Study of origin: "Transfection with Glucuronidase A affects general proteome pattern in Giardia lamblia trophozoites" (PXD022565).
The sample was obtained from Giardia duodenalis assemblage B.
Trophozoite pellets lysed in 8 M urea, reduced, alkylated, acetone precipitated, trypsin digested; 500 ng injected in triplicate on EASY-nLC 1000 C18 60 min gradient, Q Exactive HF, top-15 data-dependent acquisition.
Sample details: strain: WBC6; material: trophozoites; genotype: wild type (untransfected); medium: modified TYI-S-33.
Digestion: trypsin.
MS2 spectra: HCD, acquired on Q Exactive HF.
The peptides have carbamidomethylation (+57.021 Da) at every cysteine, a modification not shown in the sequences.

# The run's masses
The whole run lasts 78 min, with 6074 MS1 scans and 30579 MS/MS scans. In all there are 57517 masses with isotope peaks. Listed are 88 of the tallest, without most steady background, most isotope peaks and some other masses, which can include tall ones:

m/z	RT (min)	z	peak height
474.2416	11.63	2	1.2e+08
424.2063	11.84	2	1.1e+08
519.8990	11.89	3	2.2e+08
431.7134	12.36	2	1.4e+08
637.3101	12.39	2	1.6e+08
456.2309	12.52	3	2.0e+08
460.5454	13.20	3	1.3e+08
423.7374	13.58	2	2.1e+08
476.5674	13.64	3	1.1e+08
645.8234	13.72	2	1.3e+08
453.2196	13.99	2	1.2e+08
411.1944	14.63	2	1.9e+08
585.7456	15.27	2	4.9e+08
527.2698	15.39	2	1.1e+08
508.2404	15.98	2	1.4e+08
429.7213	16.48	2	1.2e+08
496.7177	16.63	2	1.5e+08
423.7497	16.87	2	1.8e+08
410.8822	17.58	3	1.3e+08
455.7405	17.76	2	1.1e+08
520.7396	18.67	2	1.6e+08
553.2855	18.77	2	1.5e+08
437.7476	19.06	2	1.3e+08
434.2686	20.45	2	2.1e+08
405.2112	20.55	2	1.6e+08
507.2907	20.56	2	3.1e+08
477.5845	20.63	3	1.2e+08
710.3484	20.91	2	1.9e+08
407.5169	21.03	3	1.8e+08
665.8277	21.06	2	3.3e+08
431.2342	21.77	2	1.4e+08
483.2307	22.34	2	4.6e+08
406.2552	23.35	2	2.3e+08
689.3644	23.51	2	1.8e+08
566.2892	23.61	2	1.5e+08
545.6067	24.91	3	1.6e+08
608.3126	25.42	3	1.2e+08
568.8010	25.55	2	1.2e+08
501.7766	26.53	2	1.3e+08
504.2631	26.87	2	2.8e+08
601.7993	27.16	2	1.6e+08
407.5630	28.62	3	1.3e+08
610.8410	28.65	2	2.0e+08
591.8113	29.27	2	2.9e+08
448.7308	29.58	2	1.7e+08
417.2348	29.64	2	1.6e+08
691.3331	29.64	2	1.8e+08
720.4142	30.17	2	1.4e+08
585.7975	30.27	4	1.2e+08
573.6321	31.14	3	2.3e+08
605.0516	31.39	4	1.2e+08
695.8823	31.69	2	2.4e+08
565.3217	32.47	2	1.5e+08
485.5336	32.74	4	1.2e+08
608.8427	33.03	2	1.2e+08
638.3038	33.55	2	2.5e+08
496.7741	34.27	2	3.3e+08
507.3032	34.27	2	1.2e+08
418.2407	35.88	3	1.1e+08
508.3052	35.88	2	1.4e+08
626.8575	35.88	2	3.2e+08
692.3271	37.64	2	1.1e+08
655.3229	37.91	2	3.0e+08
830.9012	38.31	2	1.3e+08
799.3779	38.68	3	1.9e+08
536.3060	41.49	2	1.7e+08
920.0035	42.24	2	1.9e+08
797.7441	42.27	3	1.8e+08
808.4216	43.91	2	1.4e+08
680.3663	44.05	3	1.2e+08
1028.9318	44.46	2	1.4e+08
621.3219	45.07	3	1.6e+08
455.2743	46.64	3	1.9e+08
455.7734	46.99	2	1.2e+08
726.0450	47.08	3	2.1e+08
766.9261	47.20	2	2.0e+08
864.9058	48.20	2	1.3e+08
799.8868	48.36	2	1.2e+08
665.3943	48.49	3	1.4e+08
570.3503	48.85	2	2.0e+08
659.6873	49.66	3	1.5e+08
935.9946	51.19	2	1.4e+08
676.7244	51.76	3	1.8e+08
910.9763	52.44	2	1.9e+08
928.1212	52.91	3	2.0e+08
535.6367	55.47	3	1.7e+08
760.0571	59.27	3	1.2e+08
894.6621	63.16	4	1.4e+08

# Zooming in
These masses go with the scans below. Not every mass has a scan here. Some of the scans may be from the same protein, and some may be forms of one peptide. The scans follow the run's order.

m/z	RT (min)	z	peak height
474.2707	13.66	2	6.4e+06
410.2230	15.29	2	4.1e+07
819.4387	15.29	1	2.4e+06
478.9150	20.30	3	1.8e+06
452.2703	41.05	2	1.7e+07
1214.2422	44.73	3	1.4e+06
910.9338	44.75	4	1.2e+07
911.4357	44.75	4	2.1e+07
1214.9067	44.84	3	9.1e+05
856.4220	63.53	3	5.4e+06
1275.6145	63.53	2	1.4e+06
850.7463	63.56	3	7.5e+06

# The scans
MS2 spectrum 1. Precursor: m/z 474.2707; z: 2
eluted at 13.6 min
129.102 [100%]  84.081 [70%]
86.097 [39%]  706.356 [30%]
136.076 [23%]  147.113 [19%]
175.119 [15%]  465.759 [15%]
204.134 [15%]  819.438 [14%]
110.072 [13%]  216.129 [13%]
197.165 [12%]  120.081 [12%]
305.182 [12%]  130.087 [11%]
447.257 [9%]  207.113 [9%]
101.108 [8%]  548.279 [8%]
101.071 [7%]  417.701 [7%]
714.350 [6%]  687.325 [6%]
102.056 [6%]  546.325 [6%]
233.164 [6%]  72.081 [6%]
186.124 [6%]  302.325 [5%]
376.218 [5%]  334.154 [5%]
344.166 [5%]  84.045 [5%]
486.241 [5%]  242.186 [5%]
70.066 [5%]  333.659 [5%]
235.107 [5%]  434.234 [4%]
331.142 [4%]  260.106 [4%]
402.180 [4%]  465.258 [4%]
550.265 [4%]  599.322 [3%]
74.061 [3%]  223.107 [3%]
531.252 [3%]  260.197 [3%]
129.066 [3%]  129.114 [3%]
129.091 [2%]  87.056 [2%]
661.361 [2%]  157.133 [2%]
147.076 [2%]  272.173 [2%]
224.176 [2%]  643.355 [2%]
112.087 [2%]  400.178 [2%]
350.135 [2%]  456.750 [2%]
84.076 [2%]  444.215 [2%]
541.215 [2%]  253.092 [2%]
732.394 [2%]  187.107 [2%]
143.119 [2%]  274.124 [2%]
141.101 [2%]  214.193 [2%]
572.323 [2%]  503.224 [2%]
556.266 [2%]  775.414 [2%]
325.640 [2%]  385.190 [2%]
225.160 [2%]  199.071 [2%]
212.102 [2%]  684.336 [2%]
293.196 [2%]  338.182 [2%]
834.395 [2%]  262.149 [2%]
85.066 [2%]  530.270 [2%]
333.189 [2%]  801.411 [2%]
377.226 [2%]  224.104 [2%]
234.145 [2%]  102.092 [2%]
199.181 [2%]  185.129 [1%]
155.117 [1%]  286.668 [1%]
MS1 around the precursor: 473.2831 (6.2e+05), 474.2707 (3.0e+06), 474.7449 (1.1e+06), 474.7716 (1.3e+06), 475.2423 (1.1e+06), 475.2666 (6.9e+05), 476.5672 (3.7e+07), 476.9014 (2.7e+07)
Proposed sequence: KICVAATGK
Est. probability: 0.99
Source protein: Pyruvate, phosphate dikinase (QR46_0698, A0A132NZX6)
Fragment matches:
- y1 +K, 147.11
- y2 +G, 204.13
- y3 +T, 305.18
- y4 +A, 376.22
- y5 +A, 447.26
- y6 +V, 546.33
- y7 +C, 706.36
- y8 +I, 819.44
- b2 +KI, 242.19
- b5 +CVA, 572.32
- b5^2+, 286.67
- b6 +A, 643.36
- y1-H2O, 129.10
- y1-NH3, 130.09
- y2-H2O, 186.12
- y2-NH3, 187.11
- b2-H2O, 224.18
- b2-NH3, 225.16
- b3-NH3, 385.19
- a1, 101.11
- a2, 214.19
- precursor-NH3^2+, 465.76
- internal-CVA, 331.14
- internal-CVAA, 402.18
- V immonium, 72.08
- T immonium, 74.06
- K-NH3 immonium, 84.08
- L/I immonium, 86.10

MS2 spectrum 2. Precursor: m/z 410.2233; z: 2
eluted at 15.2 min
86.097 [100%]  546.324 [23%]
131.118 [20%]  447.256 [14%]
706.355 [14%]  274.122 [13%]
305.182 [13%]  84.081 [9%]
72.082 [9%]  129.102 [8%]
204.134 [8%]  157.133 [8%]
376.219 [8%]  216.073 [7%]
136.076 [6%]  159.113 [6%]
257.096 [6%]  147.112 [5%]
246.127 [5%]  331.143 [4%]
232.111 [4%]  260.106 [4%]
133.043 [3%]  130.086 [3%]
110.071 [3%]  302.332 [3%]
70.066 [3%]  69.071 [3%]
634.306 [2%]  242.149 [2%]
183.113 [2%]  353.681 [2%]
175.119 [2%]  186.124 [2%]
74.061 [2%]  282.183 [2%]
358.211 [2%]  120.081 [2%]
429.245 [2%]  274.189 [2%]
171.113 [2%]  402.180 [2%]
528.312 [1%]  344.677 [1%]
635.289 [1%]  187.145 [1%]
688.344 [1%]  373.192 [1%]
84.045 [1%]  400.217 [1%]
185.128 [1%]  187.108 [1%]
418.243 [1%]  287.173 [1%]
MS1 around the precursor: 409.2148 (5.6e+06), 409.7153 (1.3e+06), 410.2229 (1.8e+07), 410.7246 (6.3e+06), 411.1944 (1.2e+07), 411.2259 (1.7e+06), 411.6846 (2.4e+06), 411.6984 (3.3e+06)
Relative to scan 1, the neutral mass is about 128.09 Da lighter. Recurring here: that scan's y1, y2, y3, y4, y5, y6 and y7.
Proposed sequence: ICVAATGK
Est. probability: 0.99
Source protein: Pyruvate, phosphate dikinase (QR46_0698, A0A132NZX6)
Fragment matches:
- y1 +K, 147.11
- y2 +G, 204.13
- y3 +T, 305.18
- y4 +A, 376.22
- y5 +A, 447.26
- y6 +V, 546.32
- y7 +C, 706.36
- y7^2+, 353.68
- b2 +IC, 274.12
- b3 +V, 373.19
- y1-H2O, 129.10
- y1-NH3, 130.09
- y2-H2O, 186.12
- y2-NH3, 187.11
- y3-H2O, 287.17
- y4-H2O, 358.21
- y5-H2O, 429.25
- y6-H2O, 528.31
- y7-H2O, 688.34
- y7-H2O^2+, 344.68
- a2, 246.13
- internal-VA, 171.11
- internal-CV-CO, 232.11
- internal-VAA, 242.15
- internal-CV, 260.11
- internal-CVA, 331.14
- internal-CVAA, 402.18
- V immonium, 72.08
- T immonium, 74.06
- K-NH3 immonium, 84.08
- L/I immonium, 86.10
- C(cam) immonium, 133.04

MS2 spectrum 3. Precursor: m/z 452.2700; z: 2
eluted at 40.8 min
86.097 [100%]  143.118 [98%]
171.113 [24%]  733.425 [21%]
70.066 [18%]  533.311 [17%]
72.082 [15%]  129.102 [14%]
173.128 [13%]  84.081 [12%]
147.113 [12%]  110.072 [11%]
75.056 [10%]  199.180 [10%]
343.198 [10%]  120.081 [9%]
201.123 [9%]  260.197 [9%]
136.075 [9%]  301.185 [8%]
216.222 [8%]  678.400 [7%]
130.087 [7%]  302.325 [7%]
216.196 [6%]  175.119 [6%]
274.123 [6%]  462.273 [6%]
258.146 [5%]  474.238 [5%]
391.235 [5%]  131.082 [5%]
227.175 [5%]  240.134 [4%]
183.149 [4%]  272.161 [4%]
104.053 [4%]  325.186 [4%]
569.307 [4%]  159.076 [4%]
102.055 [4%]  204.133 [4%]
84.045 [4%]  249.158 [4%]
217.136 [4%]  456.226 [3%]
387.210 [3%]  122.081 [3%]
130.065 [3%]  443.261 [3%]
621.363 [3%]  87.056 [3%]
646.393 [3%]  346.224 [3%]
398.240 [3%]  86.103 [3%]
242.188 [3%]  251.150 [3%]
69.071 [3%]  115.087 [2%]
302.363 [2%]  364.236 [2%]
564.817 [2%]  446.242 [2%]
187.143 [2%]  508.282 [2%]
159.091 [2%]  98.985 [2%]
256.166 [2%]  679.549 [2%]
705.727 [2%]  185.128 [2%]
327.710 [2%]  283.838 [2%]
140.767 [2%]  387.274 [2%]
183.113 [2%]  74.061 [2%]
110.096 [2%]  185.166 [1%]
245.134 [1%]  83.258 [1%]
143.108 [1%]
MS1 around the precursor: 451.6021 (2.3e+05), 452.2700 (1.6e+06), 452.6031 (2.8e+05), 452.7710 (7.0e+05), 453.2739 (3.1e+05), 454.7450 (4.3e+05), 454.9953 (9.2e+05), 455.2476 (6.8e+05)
Proposed sequence: GISLAAMIK
Est. probability: 0.99
Source protein: Pyruvate, phosphate dikinase (QR46_0698, A0A132NZX6)
Fragment matches:
- y1 +K, 147.11
- y2 +I, 260.20
- y3 +M, 391.24
- y4 +A, 462.27
- y5 +A, 533.31
- y6 +L, 646.39
- y7 +S, 733.43
- b2 +GI, 171.11
- b3 +S, 258.15
- y1-H2O, 129.10
- y1-NH3, 130.09
- y2-H2O, 242.19
- b3-H2O, 240.13
- a2, 143.12
- precursor-H2O^2+, 443.26
- internal-IS-CO, 173.13
- internal-IS-H2O, 183.11
- internal-LA, 185.13
- internal-IS, 201.12
- internal-LAA, 256.17
- internal-SLA, 272.16
- internal-AAM, 274.12
- internal-SLAA, 343.20
- K-NH3 immonium, 84.08
- L/I immonium, 86.10
- M immonium, 104.05

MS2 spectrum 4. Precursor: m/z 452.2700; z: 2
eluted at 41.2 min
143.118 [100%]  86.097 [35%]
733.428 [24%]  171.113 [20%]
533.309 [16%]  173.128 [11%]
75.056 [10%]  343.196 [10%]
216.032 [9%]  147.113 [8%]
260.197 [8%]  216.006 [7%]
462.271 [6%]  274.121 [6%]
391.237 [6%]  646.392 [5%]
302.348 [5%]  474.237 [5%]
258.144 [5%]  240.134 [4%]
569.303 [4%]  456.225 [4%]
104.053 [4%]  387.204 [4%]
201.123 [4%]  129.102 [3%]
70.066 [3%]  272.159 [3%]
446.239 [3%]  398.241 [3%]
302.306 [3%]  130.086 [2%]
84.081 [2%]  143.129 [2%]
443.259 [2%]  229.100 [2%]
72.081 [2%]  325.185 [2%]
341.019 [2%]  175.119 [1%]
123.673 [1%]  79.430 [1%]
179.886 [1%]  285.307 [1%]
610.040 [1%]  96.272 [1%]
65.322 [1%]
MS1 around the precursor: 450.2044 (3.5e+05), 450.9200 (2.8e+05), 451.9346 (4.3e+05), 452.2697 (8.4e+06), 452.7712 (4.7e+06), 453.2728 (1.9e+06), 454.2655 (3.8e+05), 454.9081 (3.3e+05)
The same precursor as scan 3 and at about the same time. Recurring here: that scan's b3, y1, y2, y3, y4, y5, y6 and y7.
Proposed sequence: GISLAAMIK
Est. probability: 0.99
Source protein: Pyruvate, phosphate dikinase (QR46_0698, A0A132NZX6)
Fragment matches:
- y1 +K, 147.11
- y2 +I, 260.20
- y3 +M, 391.24
- y4 +A, 462.27
- y5 +A, 533.31
- y6 +L, 646.39
- y7 +S, 733.43
- b2 +GI, 171.11
- b3 +S, 258.14
- y1-H2O, 129.10
- y1-NH3, 130.09
- b3-H2O, 240.13
- a2, 143.12
- precursor-H2O^2+, 443.26
- internal-IS-CO, 173.13
- internal-IS, 201.12
- internal-SLA, 272.16
- internal-AAM, 274.12
- internal-SLAA, 343.20
- internal-LAAM, 387.20
- K-NH3 immonium, 84.08
- L/I immonium, 86.10
- M immonium, 104.05

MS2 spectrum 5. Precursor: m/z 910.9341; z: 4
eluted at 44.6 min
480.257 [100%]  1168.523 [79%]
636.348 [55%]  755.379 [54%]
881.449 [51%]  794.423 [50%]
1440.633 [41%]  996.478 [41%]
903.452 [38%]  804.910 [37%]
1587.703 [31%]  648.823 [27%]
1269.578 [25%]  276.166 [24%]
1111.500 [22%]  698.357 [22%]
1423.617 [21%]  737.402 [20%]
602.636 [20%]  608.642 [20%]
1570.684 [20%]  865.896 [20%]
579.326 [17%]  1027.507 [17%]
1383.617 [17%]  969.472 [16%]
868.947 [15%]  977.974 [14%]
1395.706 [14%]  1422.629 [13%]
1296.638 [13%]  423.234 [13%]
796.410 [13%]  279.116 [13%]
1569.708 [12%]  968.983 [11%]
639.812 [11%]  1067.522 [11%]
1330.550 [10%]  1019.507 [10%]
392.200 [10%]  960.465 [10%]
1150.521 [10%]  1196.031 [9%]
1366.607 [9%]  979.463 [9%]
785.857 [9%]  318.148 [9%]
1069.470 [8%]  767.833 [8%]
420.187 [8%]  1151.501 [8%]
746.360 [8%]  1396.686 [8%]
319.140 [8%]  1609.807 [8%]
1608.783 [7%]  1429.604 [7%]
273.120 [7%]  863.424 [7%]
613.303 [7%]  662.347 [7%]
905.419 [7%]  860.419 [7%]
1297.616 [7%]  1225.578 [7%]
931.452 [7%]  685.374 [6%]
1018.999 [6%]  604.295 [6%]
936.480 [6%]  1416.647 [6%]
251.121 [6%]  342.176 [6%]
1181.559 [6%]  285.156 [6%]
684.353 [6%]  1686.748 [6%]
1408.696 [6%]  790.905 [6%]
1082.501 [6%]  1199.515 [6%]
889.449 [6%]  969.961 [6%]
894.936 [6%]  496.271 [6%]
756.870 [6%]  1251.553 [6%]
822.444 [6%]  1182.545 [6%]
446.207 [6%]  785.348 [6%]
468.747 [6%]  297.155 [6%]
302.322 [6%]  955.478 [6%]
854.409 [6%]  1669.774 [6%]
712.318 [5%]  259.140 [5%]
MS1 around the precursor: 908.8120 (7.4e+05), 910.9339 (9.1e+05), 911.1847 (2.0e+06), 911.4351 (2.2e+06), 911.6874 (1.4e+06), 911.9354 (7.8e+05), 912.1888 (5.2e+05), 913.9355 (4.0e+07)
Proposed sequence: TLNKLDHNMGTAVNVQSMVFGNTGDDSGTGVGFTR
Est. probability: 0.99
Source protein: Pyruvate, phosphate dikinase (QR46_0698, A0A132NZX6)
Fragment matches:
- y2 +TR, 276.17
- y3 +F, 423.23
- y4 +G, 480.26
- y5 +V, 579.33
- y6 +G, 636.35
- y7 +T, 737.40
- y8 +G, 794.42
- y9 +S, 881.45
- y10 +D, 996.48
- y11 +D, 1111.50
- y12 +G, 1168.52
- y13 +T, 1269.58
- y14 +N, 1383.62
- y15 +G, 1440.63
- y16 +F, 1587.70
- y17 +V, 1686.75
- b7, 822.44
- b8 +N, 936.48
- b8^2+, 468.75
- b9 +M, 1067.52
- b11 +GT, 1225.58
- b11^2+, 613.30
- b12 +A, 1296.64
- b12^2+, 648.82
- b13 +V, 1395.71
- b13^2+, 698.36
- b14^2+ +N, 755.38
- b15^2+ +V, 804.91
- b16^2+ +Q, 868.95
- b17^3+ +S, 608.64
- b18^2+ +M, 977.97
- b19^2+ +V, 1027.51
- y2-NH3, 259.14
- y9-H2O, 863.42
- y10-NH3, 979.46
- y12-H2O, 1150.52
- y12-NH3, 1151.50
- y13-H2O, 1251.55
- y14-NH3, 1366.61
- y15-H2O, 1422.63
- y15-NH3, 1423.62
- y15-NH3^2+, 712.32
- y16-H2O, 1569.71
- y16-NH3, 1570.68
- y16-H2O^2+, 785.35
- b11-H2O^2+, 604.30
- b12-H2O^2+, 639.81
- b14-H2O^2+, 746.36
- b15-NH3^2+, 796.41
- b16-NH3^2+, 860.42
- b17-H2O^2+, 903.45
- b18-H2O^2+, 968.98
- b18-NH3^2+, 969.47
- b19-NH3^2+, 1019.00
- internal-GNT, 273.12
- internal-AVN, 285.16
- internal-SMV, 318.15
- internal-FGN, 319.14
- internal-NVQ, 342.18
- internal-FGNT, 420.19
- internal-VQSM, 446.21
- b19-NH3^2+ M+1, 1019.51

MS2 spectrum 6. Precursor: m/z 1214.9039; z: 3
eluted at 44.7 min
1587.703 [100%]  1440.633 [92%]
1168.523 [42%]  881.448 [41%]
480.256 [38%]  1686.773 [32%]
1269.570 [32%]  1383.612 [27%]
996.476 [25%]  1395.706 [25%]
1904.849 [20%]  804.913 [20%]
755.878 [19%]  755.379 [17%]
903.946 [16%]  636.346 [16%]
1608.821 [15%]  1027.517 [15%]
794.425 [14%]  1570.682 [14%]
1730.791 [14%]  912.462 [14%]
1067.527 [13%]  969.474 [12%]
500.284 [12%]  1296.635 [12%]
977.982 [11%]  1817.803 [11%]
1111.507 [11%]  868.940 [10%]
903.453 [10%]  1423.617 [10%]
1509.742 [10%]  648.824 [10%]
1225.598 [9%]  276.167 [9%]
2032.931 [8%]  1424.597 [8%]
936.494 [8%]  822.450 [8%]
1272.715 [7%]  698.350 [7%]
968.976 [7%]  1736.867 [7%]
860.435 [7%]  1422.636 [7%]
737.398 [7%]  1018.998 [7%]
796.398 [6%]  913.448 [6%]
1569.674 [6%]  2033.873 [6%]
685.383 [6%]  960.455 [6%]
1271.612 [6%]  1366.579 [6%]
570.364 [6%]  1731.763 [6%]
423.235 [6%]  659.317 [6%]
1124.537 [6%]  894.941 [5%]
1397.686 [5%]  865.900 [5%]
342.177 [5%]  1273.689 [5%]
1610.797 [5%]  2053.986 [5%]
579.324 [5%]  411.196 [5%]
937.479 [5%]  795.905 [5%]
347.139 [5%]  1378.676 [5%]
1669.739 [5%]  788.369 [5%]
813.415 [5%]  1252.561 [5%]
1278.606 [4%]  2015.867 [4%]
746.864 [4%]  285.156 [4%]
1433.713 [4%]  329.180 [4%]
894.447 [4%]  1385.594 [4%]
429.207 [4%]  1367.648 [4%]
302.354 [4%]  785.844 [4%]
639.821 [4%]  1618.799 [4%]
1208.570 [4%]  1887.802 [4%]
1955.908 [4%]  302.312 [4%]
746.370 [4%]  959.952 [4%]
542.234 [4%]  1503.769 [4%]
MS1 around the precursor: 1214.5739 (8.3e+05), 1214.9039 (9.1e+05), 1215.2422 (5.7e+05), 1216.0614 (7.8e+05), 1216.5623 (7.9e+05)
Proposed sequence: TLNKLDHNMGTAVNVQSMVFGNTGDDSGTGVGFTR with an M+2 precursor
Est. probability: 0.99
Source protein: Pyruvate, phosphate dikinase (QR46_0698, A0A132NZX6)
Fragment matches:
- y2 +TR, 276.17
- y3 +F, 423.24
- y4 +G, 480.26
- y5 +V, 579.32
- y6 +G, 636.35
- y7 +T, 737.40
- y8 +G, 794.43
- y9 +S, 881.45
- y10 +D, 996.48
- y11 +D, 1111.51
- y12 +G, 1168.52
- y13 +T, 1269.57
- y14 +N, 1383.61
- y15 +G, 1440.63
- y16 +F, 1587.70
- y17 +V, 1686.77
- y18 +M, 1817.80
- y19 +S, 1904.85
- y20 +Q, 2032.93
- y24^2+, 1208.57
- b3 +TLN, 329.18
- b5 +KL, 570.36
- b6 +D, 685.38
- b7 +H, 822.45
- b8 +N, 936.49
- b9 +M, 1067.53
- b10 +G, 1124.54
- b11 +T, 1225.60
- b12 +A, 1296.64
- b12^2+, 648.82
- b13 +V, 1395.71
- b13^2+, 698.35
- b14 +N, 1509.74
- b14^2+, 755.38
- b15 +V, 1608.82
- b15^2+, 804.91
- b16 +Q, 1736.87
- b16^2+, 868.94
- b17^2+ +S, 912.46
- b18^2+ +M, 977.98
- b19^2+ +V, 1027.52
- y13-NH3, 1252.56
- y14-NH3, 1366.58
- y15-H2O, 1422.64
- y15-NH3, 1423.62
- y16-H2O, 1569.67
- y16-NH3, 1570.68
- y16-NH3^2+, 785.84
- y17-NH3, 1669.74
- y19-NH3, 1887.80
- y20-NH3, 2015.87
- b12-H2O^2+, 639.82
- b13-NH3, 1378.68
- b14-H2O^2+, 746.37
- b14-NH3^2+, 746.86
- b15-H2O^2+, 795.91
- b15-NH3^2+, 796.40
- b16-NH3^2+, 860.44
- b17-H2O^2+, 903.45
- b17-NH3^2+, 903.95
- b18-H2O^2+, 968.98
- b18-NH3^2+, 969.47
- b19-NH3^2+, 1019.00
- internal-AVN, 285.16
- internal-NVQ, 342.18
- internal-QSM, 347.14
- internal-NVQS, 429.21
- b14^2+ M+1, 755.88

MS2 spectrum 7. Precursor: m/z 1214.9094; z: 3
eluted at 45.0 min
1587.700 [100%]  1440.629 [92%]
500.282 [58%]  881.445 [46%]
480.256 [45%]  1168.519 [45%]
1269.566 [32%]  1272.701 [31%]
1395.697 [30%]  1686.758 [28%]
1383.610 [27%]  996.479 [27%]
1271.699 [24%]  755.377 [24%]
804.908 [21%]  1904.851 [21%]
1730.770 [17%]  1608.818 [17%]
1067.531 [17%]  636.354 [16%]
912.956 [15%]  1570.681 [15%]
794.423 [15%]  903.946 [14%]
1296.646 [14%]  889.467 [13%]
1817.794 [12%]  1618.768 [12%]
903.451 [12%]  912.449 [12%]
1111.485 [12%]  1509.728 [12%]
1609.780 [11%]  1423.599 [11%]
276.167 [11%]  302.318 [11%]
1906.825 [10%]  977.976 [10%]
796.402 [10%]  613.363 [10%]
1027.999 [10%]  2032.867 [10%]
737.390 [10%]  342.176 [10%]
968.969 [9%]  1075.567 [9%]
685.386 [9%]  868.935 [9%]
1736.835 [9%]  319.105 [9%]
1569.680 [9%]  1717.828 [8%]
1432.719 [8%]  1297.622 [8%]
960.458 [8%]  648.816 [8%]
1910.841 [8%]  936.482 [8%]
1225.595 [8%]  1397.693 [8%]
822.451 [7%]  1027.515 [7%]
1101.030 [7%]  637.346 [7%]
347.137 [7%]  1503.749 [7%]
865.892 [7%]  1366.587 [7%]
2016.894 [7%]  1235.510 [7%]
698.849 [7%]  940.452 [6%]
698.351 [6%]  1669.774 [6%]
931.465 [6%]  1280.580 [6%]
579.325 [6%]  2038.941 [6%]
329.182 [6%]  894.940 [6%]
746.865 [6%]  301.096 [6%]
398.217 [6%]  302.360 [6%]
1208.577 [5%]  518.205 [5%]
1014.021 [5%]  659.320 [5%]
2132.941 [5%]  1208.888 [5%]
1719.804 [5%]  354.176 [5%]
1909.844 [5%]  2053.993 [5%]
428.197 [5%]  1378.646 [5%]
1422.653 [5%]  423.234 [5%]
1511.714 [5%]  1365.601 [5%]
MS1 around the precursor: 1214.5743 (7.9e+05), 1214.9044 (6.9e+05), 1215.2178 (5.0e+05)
Proposed sequence: TLNKLDHNMGTAVNVQSMVFGNTGDDSGTGVGFTR with an M+2 precursor
Est. probability: 0.99
Source protein: Pyruvate, phosphate dikinase (QR46_0698, A0A132NZX6)
Fragment matches:
- y2 +TR, 276.17
- y3 +F, 423.23
- y4 +G, 480.26
- y5 +V, 579.33
- y6 +G, 636.35
- y7 +T, 737.39
- y8 +G, 794.42
- y9 +S, 881.45
- y10 +D, 996.48
- y11 +D, 1111.49
- y12 +G, 1168.52
- y13 +T, 1269.57
- y14 +N, 1383.61
- y15 +G, 1440.63
- y16 +F, 1587.70
- y17 +V, 1686.76
- y18 +M, 1817.79
- y19 +S, 1904.85
- y20 +Q, 2032.87
- y24^2+, 1208.58
- b3 +TLN, 329.18
- b6 +KLD, 685.39
- b7 +H, 822.45
- b8 +N, 936.48
- b9 +M, 1067.53
- b11 +GT, 1225.60
- b12 +A, 1296.65
- b12^2+, 648.82
- b13 +V, 1395.70
- b13^2+, 698.35
- b14 +N, 1509.73
- b14^2+, 755.38
- b15 +V, 1608.82
- b15^2+, 804.91
- b16^2+ +Q, 868.94
- b17^2+ +S, 912.45
- b18^2+ +M, 977.98
- b19 +V, 2053.99
- b19^2+, 1027.52
- b20^2+ +F, 1101.03
- y14-H2O, 1365.60
- y14-NH3, 1366.59
- y15-H2O, 1422.65
- y15-NH3, 1423.60
- y16-H2O, 1569.68
- y16-NH3, 1570.68
- y17-NH3, 1669.77
- b14-NH3^2+, 746.87
- b15-NH3^2+, 796.40
- b17-H2O^2+, 903.45
- b17-NH3^2+, 903.95
- b18-H2O^2+, 968.97
- internal-NVQ, 342.18
- internal-QSM, 347.14
- b13^2+ M+1, 698.85
- b17^2+ M+1, 912.96

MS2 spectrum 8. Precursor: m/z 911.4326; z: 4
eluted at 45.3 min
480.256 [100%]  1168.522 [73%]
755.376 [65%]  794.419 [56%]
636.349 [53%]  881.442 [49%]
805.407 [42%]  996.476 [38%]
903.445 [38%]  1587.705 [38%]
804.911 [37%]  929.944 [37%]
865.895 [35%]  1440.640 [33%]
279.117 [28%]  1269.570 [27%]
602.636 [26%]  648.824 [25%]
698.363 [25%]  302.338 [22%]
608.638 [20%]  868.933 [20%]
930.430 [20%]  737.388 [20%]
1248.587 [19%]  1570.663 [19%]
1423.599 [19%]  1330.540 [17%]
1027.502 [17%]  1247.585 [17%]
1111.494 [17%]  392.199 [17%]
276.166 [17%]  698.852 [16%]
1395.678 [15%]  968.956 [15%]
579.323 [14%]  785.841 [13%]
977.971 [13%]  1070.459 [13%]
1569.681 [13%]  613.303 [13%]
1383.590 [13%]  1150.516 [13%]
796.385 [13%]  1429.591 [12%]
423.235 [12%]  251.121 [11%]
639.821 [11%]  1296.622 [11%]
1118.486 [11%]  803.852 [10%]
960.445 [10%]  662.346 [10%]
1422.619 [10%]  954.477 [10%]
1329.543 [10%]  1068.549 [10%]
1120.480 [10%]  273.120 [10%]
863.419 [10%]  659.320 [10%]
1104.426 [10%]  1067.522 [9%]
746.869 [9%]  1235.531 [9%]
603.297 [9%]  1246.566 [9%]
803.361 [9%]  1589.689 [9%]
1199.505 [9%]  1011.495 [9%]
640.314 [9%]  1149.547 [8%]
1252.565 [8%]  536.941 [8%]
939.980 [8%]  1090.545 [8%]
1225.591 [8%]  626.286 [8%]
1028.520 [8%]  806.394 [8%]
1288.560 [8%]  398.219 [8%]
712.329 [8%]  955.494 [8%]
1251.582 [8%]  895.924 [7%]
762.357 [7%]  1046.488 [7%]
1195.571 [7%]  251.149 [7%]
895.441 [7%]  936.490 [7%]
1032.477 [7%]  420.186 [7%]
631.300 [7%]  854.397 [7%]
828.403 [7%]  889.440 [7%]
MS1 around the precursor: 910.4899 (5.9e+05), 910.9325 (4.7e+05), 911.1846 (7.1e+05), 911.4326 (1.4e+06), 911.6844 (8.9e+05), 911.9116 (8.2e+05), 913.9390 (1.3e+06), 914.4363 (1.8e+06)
Proposed sequence: TLNKLDHNMGTAVNVQSMVFGNTGDDSGTGVGFTR with an M+2 precursor
Est. probability: 0.99
Source protein: Pyruvate, phosphate dikinase (QR46_0698, A0A132NZX6)
Fragment matches:
- y2 +TR, 276.17
- y3 +F, 423.24
- y4 +G, 480.26
- y5 +V, 579.32
- y6 +G, 636.35
- y7 +T, 737.39
- y8 +G, 794.42
- y9 +S, 881.44
- y10 +D, 996.48
- y11 +D, 1111.49
- y12 +G, 1168.52
- y13 +T, 1269.57
- y14 +N, 1383.59
- y15 +G, 1440.64
- y16 +F, 1587.71
- b8, 936.49
- b9 +M, 1067.52
- b11 +GT, 1225.59
- b11^2+, 613.30
- b12 +A, 1296.62
- b12^2+, 648.82
- b13 +V, 1395.68
- b13^2+, 698.36
- b14^2+ +N, 755.38
- b15^2+ +V, 804.91
- b15^3+, 536.94
- b16^2+ +Q, 868.93
- b17^3+ +S, 608.64
- b18^2+ +M, 977.97
- b19^2+ +V, 1027.50
- y12-H2O, 1150.52
- y13-H2O, 1251.58
- y13-NH3, 1252.57
- y13-H2O^2+, 626.29
- y15-H2O, 1422.62
- y15-NH3, 1423.60
- y16-H2O, 1569.68
- y16-NH3, 1570.66
- y16-NH3^2+, 785.84
- b7-NH3, 805.41
- b12-H2O^2+, 639.82
- b12-NH3^2+, 640.31
- b14-NH3^2+, 746.87
- b15-NH3^2+, 796.39
- b17-H2O^2+, 903.45
- b18-H2O^2+, 968.96
- internal-GNT, 273.12
- internal-FGNT, 420.19

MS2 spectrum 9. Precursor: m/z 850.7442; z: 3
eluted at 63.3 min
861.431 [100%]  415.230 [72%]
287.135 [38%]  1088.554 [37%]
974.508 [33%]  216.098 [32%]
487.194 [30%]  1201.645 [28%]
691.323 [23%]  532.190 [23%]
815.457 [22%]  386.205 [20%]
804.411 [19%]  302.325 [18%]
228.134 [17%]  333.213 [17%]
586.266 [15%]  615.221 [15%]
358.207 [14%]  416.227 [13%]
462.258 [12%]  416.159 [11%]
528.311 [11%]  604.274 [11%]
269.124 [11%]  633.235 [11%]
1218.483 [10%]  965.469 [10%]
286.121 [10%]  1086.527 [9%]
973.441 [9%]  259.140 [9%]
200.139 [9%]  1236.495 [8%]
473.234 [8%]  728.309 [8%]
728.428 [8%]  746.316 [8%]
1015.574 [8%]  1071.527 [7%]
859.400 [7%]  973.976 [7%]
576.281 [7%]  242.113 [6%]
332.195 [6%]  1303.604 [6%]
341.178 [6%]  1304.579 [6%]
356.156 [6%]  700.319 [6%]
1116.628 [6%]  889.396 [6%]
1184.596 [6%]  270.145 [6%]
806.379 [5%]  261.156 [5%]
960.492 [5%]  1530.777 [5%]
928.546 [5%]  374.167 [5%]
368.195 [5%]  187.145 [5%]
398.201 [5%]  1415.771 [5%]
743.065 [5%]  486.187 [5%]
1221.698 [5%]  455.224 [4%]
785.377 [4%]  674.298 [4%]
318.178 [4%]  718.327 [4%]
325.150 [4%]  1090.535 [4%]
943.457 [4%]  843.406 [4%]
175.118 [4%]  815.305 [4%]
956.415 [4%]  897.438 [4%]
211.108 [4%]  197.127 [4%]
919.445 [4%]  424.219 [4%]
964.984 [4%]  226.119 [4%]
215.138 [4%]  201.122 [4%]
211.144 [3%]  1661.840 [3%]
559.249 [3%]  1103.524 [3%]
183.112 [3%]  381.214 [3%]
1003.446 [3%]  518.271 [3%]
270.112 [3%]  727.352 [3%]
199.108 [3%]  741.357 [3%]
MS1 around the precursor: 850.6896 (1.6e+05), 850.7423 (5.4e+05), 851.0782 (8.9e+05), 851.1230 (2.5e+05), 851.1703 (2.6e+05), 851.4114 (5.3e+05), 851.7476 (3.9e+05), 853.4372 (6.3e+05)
Proposed sequence: SGAAVSMPGMMDTILNLGLNDESVK
Est. probability: 0.99
Source protein: Pyruvate, phosphate dikinase (QR46_0698, A0A132NZX6)
Fragment matches:
- y3 +SVK, 333.21
- y4 +E, 462.26
- y6 +ND, 691.32
- y7 +L, 804.41
- y8 +G, 861.43
- y9 +L, 974.51
- y10 +N, 1088.55
- y11 +L, 1201.65
- y13 +TI, 1415.77
- y14 +D, 1530.78
- y15 +M, 1661.84
- y18^2+ +PGM, 973.98
- b3 +SGA, 216.10
- b4 +A, 287.14
- b5 +V, 386.21
- b6 +S, 473.23
- b7 +M, 604.27
- b10 +PGM, 889.40
- b13 +MDT, 1236.50
- y6-NH3, 674.30
- y8-H2O, 843.41
- y10-NH3, 1071.53
- y11-NH3, 1184.60
- y18-H2O^2+, 964.98
- y18-NH3^2+, 965.47
- b4-H2O, 269.12
- b5-H2O, 368.20
- b6-H2O, 455.22
- b7-H2O, 586.27
- b13-H2O, 1218.48
- a4, 259.14
- a5, 358.21
- a7, 576.28
- internal-TI-CO, 187.15
- internal-TI-H2O, 197.13
- internal-LN-CO, 200.14
- internal-TI, 215.14
- internal-LN, 228.13
- internal-MPG, 286.12
- internal-PGMMD, 532.19
- internal-PGMMDT, 633.24

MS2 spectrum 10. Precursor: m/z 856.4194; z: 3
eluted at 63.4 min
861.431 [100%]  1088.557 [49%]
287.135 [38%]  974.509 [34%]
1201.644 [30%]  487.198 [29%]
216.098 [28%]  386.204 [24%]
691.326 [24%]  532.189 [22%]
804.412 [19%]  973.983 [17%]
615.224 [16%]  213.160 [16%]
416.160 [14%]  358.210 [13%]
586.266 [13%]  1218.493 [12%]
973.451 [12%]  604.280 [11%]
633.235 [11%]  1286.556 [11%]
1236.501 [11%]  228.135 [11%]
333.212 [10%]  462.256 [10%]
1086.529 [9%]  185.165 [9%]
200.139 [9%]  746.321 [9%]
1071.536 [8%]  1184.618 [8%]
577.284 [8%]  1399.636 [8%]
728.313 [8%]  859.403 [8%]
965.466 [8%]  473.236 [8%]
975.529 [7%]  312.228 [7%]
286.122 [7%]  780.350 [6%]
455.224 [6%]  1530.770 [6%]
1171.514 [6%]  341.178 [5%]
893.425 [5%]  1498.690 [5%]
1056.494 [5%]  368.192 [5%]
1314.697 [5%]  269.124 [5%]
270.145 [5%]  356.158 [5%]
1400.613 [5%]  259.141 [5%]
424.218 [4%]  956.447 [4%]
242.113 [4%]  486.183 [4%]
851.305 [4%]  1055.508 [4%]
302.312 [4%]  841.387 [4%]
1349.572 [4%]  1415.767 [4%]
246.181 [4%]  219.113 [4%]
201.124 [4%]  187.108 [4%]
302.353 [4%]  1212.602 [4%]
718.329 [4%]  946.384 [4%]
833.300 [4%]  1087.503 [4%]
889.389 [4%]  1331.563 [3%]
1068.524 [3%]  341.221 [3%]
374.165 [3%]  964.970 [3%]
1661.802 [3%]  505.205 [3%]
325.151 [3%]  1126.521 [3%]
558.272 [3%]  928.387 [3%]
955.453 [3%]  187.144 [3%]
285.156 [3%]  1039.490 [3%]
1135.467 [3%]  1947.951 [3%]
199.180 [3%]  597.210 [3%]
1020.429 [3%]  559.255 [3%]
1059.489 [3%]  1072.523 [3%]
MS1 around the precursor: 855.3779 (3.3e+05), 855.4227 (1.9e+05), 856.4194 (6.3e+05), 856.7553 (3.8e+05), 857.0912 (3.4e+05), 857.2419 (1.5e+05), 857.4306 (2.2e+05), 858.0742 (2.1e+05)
Proposed sequence: SGAAVSMPGMM(ox)DTILNLGLNDESVK with an M+1 precursor
Est. probability: 0.80
Other possibilities: SGAAVSMPGM(ox)MDTILNLGLNDESVK with an M+1 precursor, probability 0.10
The fragments leave the site open.
Source protein: Pyruvate, phosphate dikinase (QR46_0698, A0A132NZX6)
Fragment matches for the leading candidate:
- y2 +VK, 246.18
- y3 +S, 333.21
- y4 +E, 462.26
- y5 +D, 577.28
- y6 +N, 691.33
- y7 +L, 804.41
- y8 +G, 861.43
- y9 +L, 974.51
- y10 +N, 1088.56
- y11 +L, 1201.64
- y13 +TI, 1415.77
- b3 +SGA, 216.10
- b4 +A, 287.14
- b5 +V, 386.20
- b6 +S, 473.24
- b7 +M, 604.28
- b10 +PGM, 889.39
- y10-NH3, 1071.54
- y11-NH3, 1184.62
- b4-H2O, 269.12
- b5-H2O, 368.19
- b6-H2O, 455.22
- b7-H2O, 586.27
- a4, 259.14
- a5, 358.21
- internal-VS, 187.11
- internal-LN-CO, 200.14
- internal-LN, 228.14
- internal-NLG, 285.16
- internal-MPG, 286.12
- internal-ILN, 341.22

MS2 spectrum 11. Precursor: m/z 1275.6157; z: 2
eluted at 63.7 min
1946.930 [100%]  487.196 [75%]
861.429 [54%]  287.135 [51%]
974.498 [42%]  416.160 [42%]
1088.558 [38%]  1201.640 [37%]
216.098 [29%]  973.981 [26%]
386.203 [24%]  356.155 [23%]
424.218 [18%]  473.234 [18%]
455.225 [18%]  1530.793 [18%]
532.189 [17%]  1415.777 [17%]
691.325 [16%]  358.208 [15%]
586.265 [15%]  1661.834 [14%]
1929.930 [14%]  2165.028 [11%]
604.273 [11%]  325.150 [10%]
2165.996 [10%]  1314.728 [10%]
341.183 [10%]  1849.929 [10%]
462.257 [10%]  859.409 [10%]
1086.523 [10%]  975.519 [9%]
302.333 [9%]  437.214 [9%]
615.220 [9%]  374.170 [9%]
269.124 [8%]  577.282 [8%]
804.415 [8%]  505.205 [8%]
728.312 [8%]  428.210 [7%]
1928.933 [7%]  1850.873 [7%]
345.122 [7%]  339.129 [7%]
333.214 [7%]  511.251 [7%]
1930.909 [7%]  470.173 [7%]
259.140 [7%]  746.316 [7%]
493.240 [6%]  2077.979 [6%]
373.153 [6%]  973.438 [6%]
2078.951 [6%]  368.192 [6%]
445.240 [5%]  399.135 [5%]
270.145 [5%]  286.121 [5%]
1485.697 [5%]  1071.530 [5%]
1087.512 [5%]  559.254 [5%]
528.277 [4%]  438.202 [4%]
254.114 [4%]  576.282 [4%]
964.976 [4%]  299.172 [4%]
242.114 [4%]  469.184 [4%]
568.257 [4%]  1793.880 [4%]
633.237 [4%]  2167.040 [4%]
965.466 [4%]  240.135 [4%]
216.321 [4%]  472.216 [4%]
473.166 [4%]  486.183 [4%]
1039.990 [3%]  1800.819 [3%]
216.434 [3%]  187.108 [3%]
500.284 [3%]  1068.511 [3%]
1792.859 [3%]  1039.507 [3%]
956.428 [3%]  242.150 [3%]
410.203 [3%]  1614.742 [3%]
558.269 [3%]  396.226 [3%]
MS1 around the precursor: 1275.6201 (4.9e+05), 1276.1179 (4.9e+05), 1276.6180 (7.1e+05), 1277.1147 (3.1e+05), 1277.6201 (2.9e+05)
The same neutral mass as scan 9, in a different charge state and at about the same time. The peaks in common include that scan's y8, y9, y10, y11, y13, y14, y15 and y18^2+.
Proposed sequence: SGAAVSMPGMMDTILNLGLNDESVK
Est. probability: 0.99
Source protein: Pyruvate, phosphate dikinase (QR46_0698, A0A132NZX6)
Fragment matches:
- y3 +SVK, 333.21
- y4 +E, 462.26
- y5 +D, 577.28
- y6 +N, 691.33
- y7 +L, 804.42
- y8 +G, 861.43
- y9 +L, 974.50
- y10 +N, 1088.56
- y11 +L, 1201.64
- y12 +I, 1314.73
- y13 +T, 1415.78
- y14 +D, 1530.79
- y15 +M, 1661.83
- y16 +M, 1792.86
- y17 +G, 1849.93
- y18 +P, 1946.93
- y18^2+, 973.98
- y19 +M, 2077.98
- y19^2+, 1039.51
- y20 +S, 2165.03
- b3 +SGA, 216.10
- b4 +A, 287.14
- b5 +V, 386.20
- b6 +S, 473.23
- b7 +M, 604.27
- y10-NH3, 1071.53
- y18-H2O, 1928.93
- y18-NH3, 1929.93
- y18-H2O^2+, 964.98
- y18-NH3^2+, 965.47
- b4-H2O, 269.12
- b5-H2O, 368.19
- b6-H2O, 455.23
- b7-H2O, 586.27
- a4, 259.14
- a5, 358.21
- a6, 445.24
- a7, 576.28
- internal-VS, 187.11
- internal-AAV, 242.15
- internal-MPG, 286.12
- internal-GAAV, 299.17
- internal-SMPG, 373.15
- internal-PGMMD, 532.19
- internal-PGMMDT, 633.24

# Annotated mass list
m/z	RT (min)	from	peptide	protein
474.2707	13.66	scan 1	KICVAATGK	Pyruvate, phosphate dikinase (A0A132NZX6)
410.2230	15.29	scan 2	ICVAATGK	Pyruvate, phosphate dikinase (A0A132NZX6)
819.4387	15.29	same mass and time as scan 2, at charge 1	ICVAATGK	Pyruvate, phosphate dikinase (A0A132NZX6)
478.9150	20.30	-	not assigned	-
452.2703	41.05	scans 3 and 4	GISLAAMIK	Pyruvate, phosphate dikinase (A0A132NZX6)
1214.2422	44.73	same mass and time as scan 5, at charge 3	TLNKLDHNMGTAVNVQSMVFGNTGDDSGTGVGFTR	Pyruvate, phosphate dikinase (A0A132NZX6)
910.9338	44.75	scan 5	TLNKLDHNMGTAVNVQSMVFGNTGDDSGTGVGFTR	Pyruvate, phosphate dikinase (A0A132NZX6)
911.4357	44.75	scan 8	TLNKLDHNMGTAVNVQSMVFGNTGDDSGTGVGFTR with an M+2 precursor	Pyruvate, phosphate dikinase (A0A132NZX6)
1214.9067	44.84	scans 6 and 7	TLNKLDHNMGTAVNVQSMVFGNTGDDSGTGVGFTR with an M+2 precursor	Pyruvate, phosphate dikinase (A0A132NZX6)
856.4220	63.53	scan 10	SGAAVSMPGMM(ox)DTILNLGLNDESVK with an M+1 precursor (site uncertain)	Pyruvate, phosphate dikinase (A0A132NZX6)
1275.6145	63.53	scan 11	SGAAVSMPGMMDTILNLGLNDESVK	Pyruvate, phosphate dikinase (A0A132NZX6)
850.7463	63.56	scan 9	SGAAVSMPGMMDTILNLGLNDESVK	Pyruvate, phosphate dikinase (A0A132NZX6)

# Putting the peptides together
- Scans 1, 2, 3, 4, 5, 6, 7, 8, 9, 10 and 11: 5 peptides of Pyruvate, phosphate dikinase (QR46_0698, A0A132NZX6). These scans cover residues 31-39, 100-124, 192-200 and 231-265 of its 884 residues.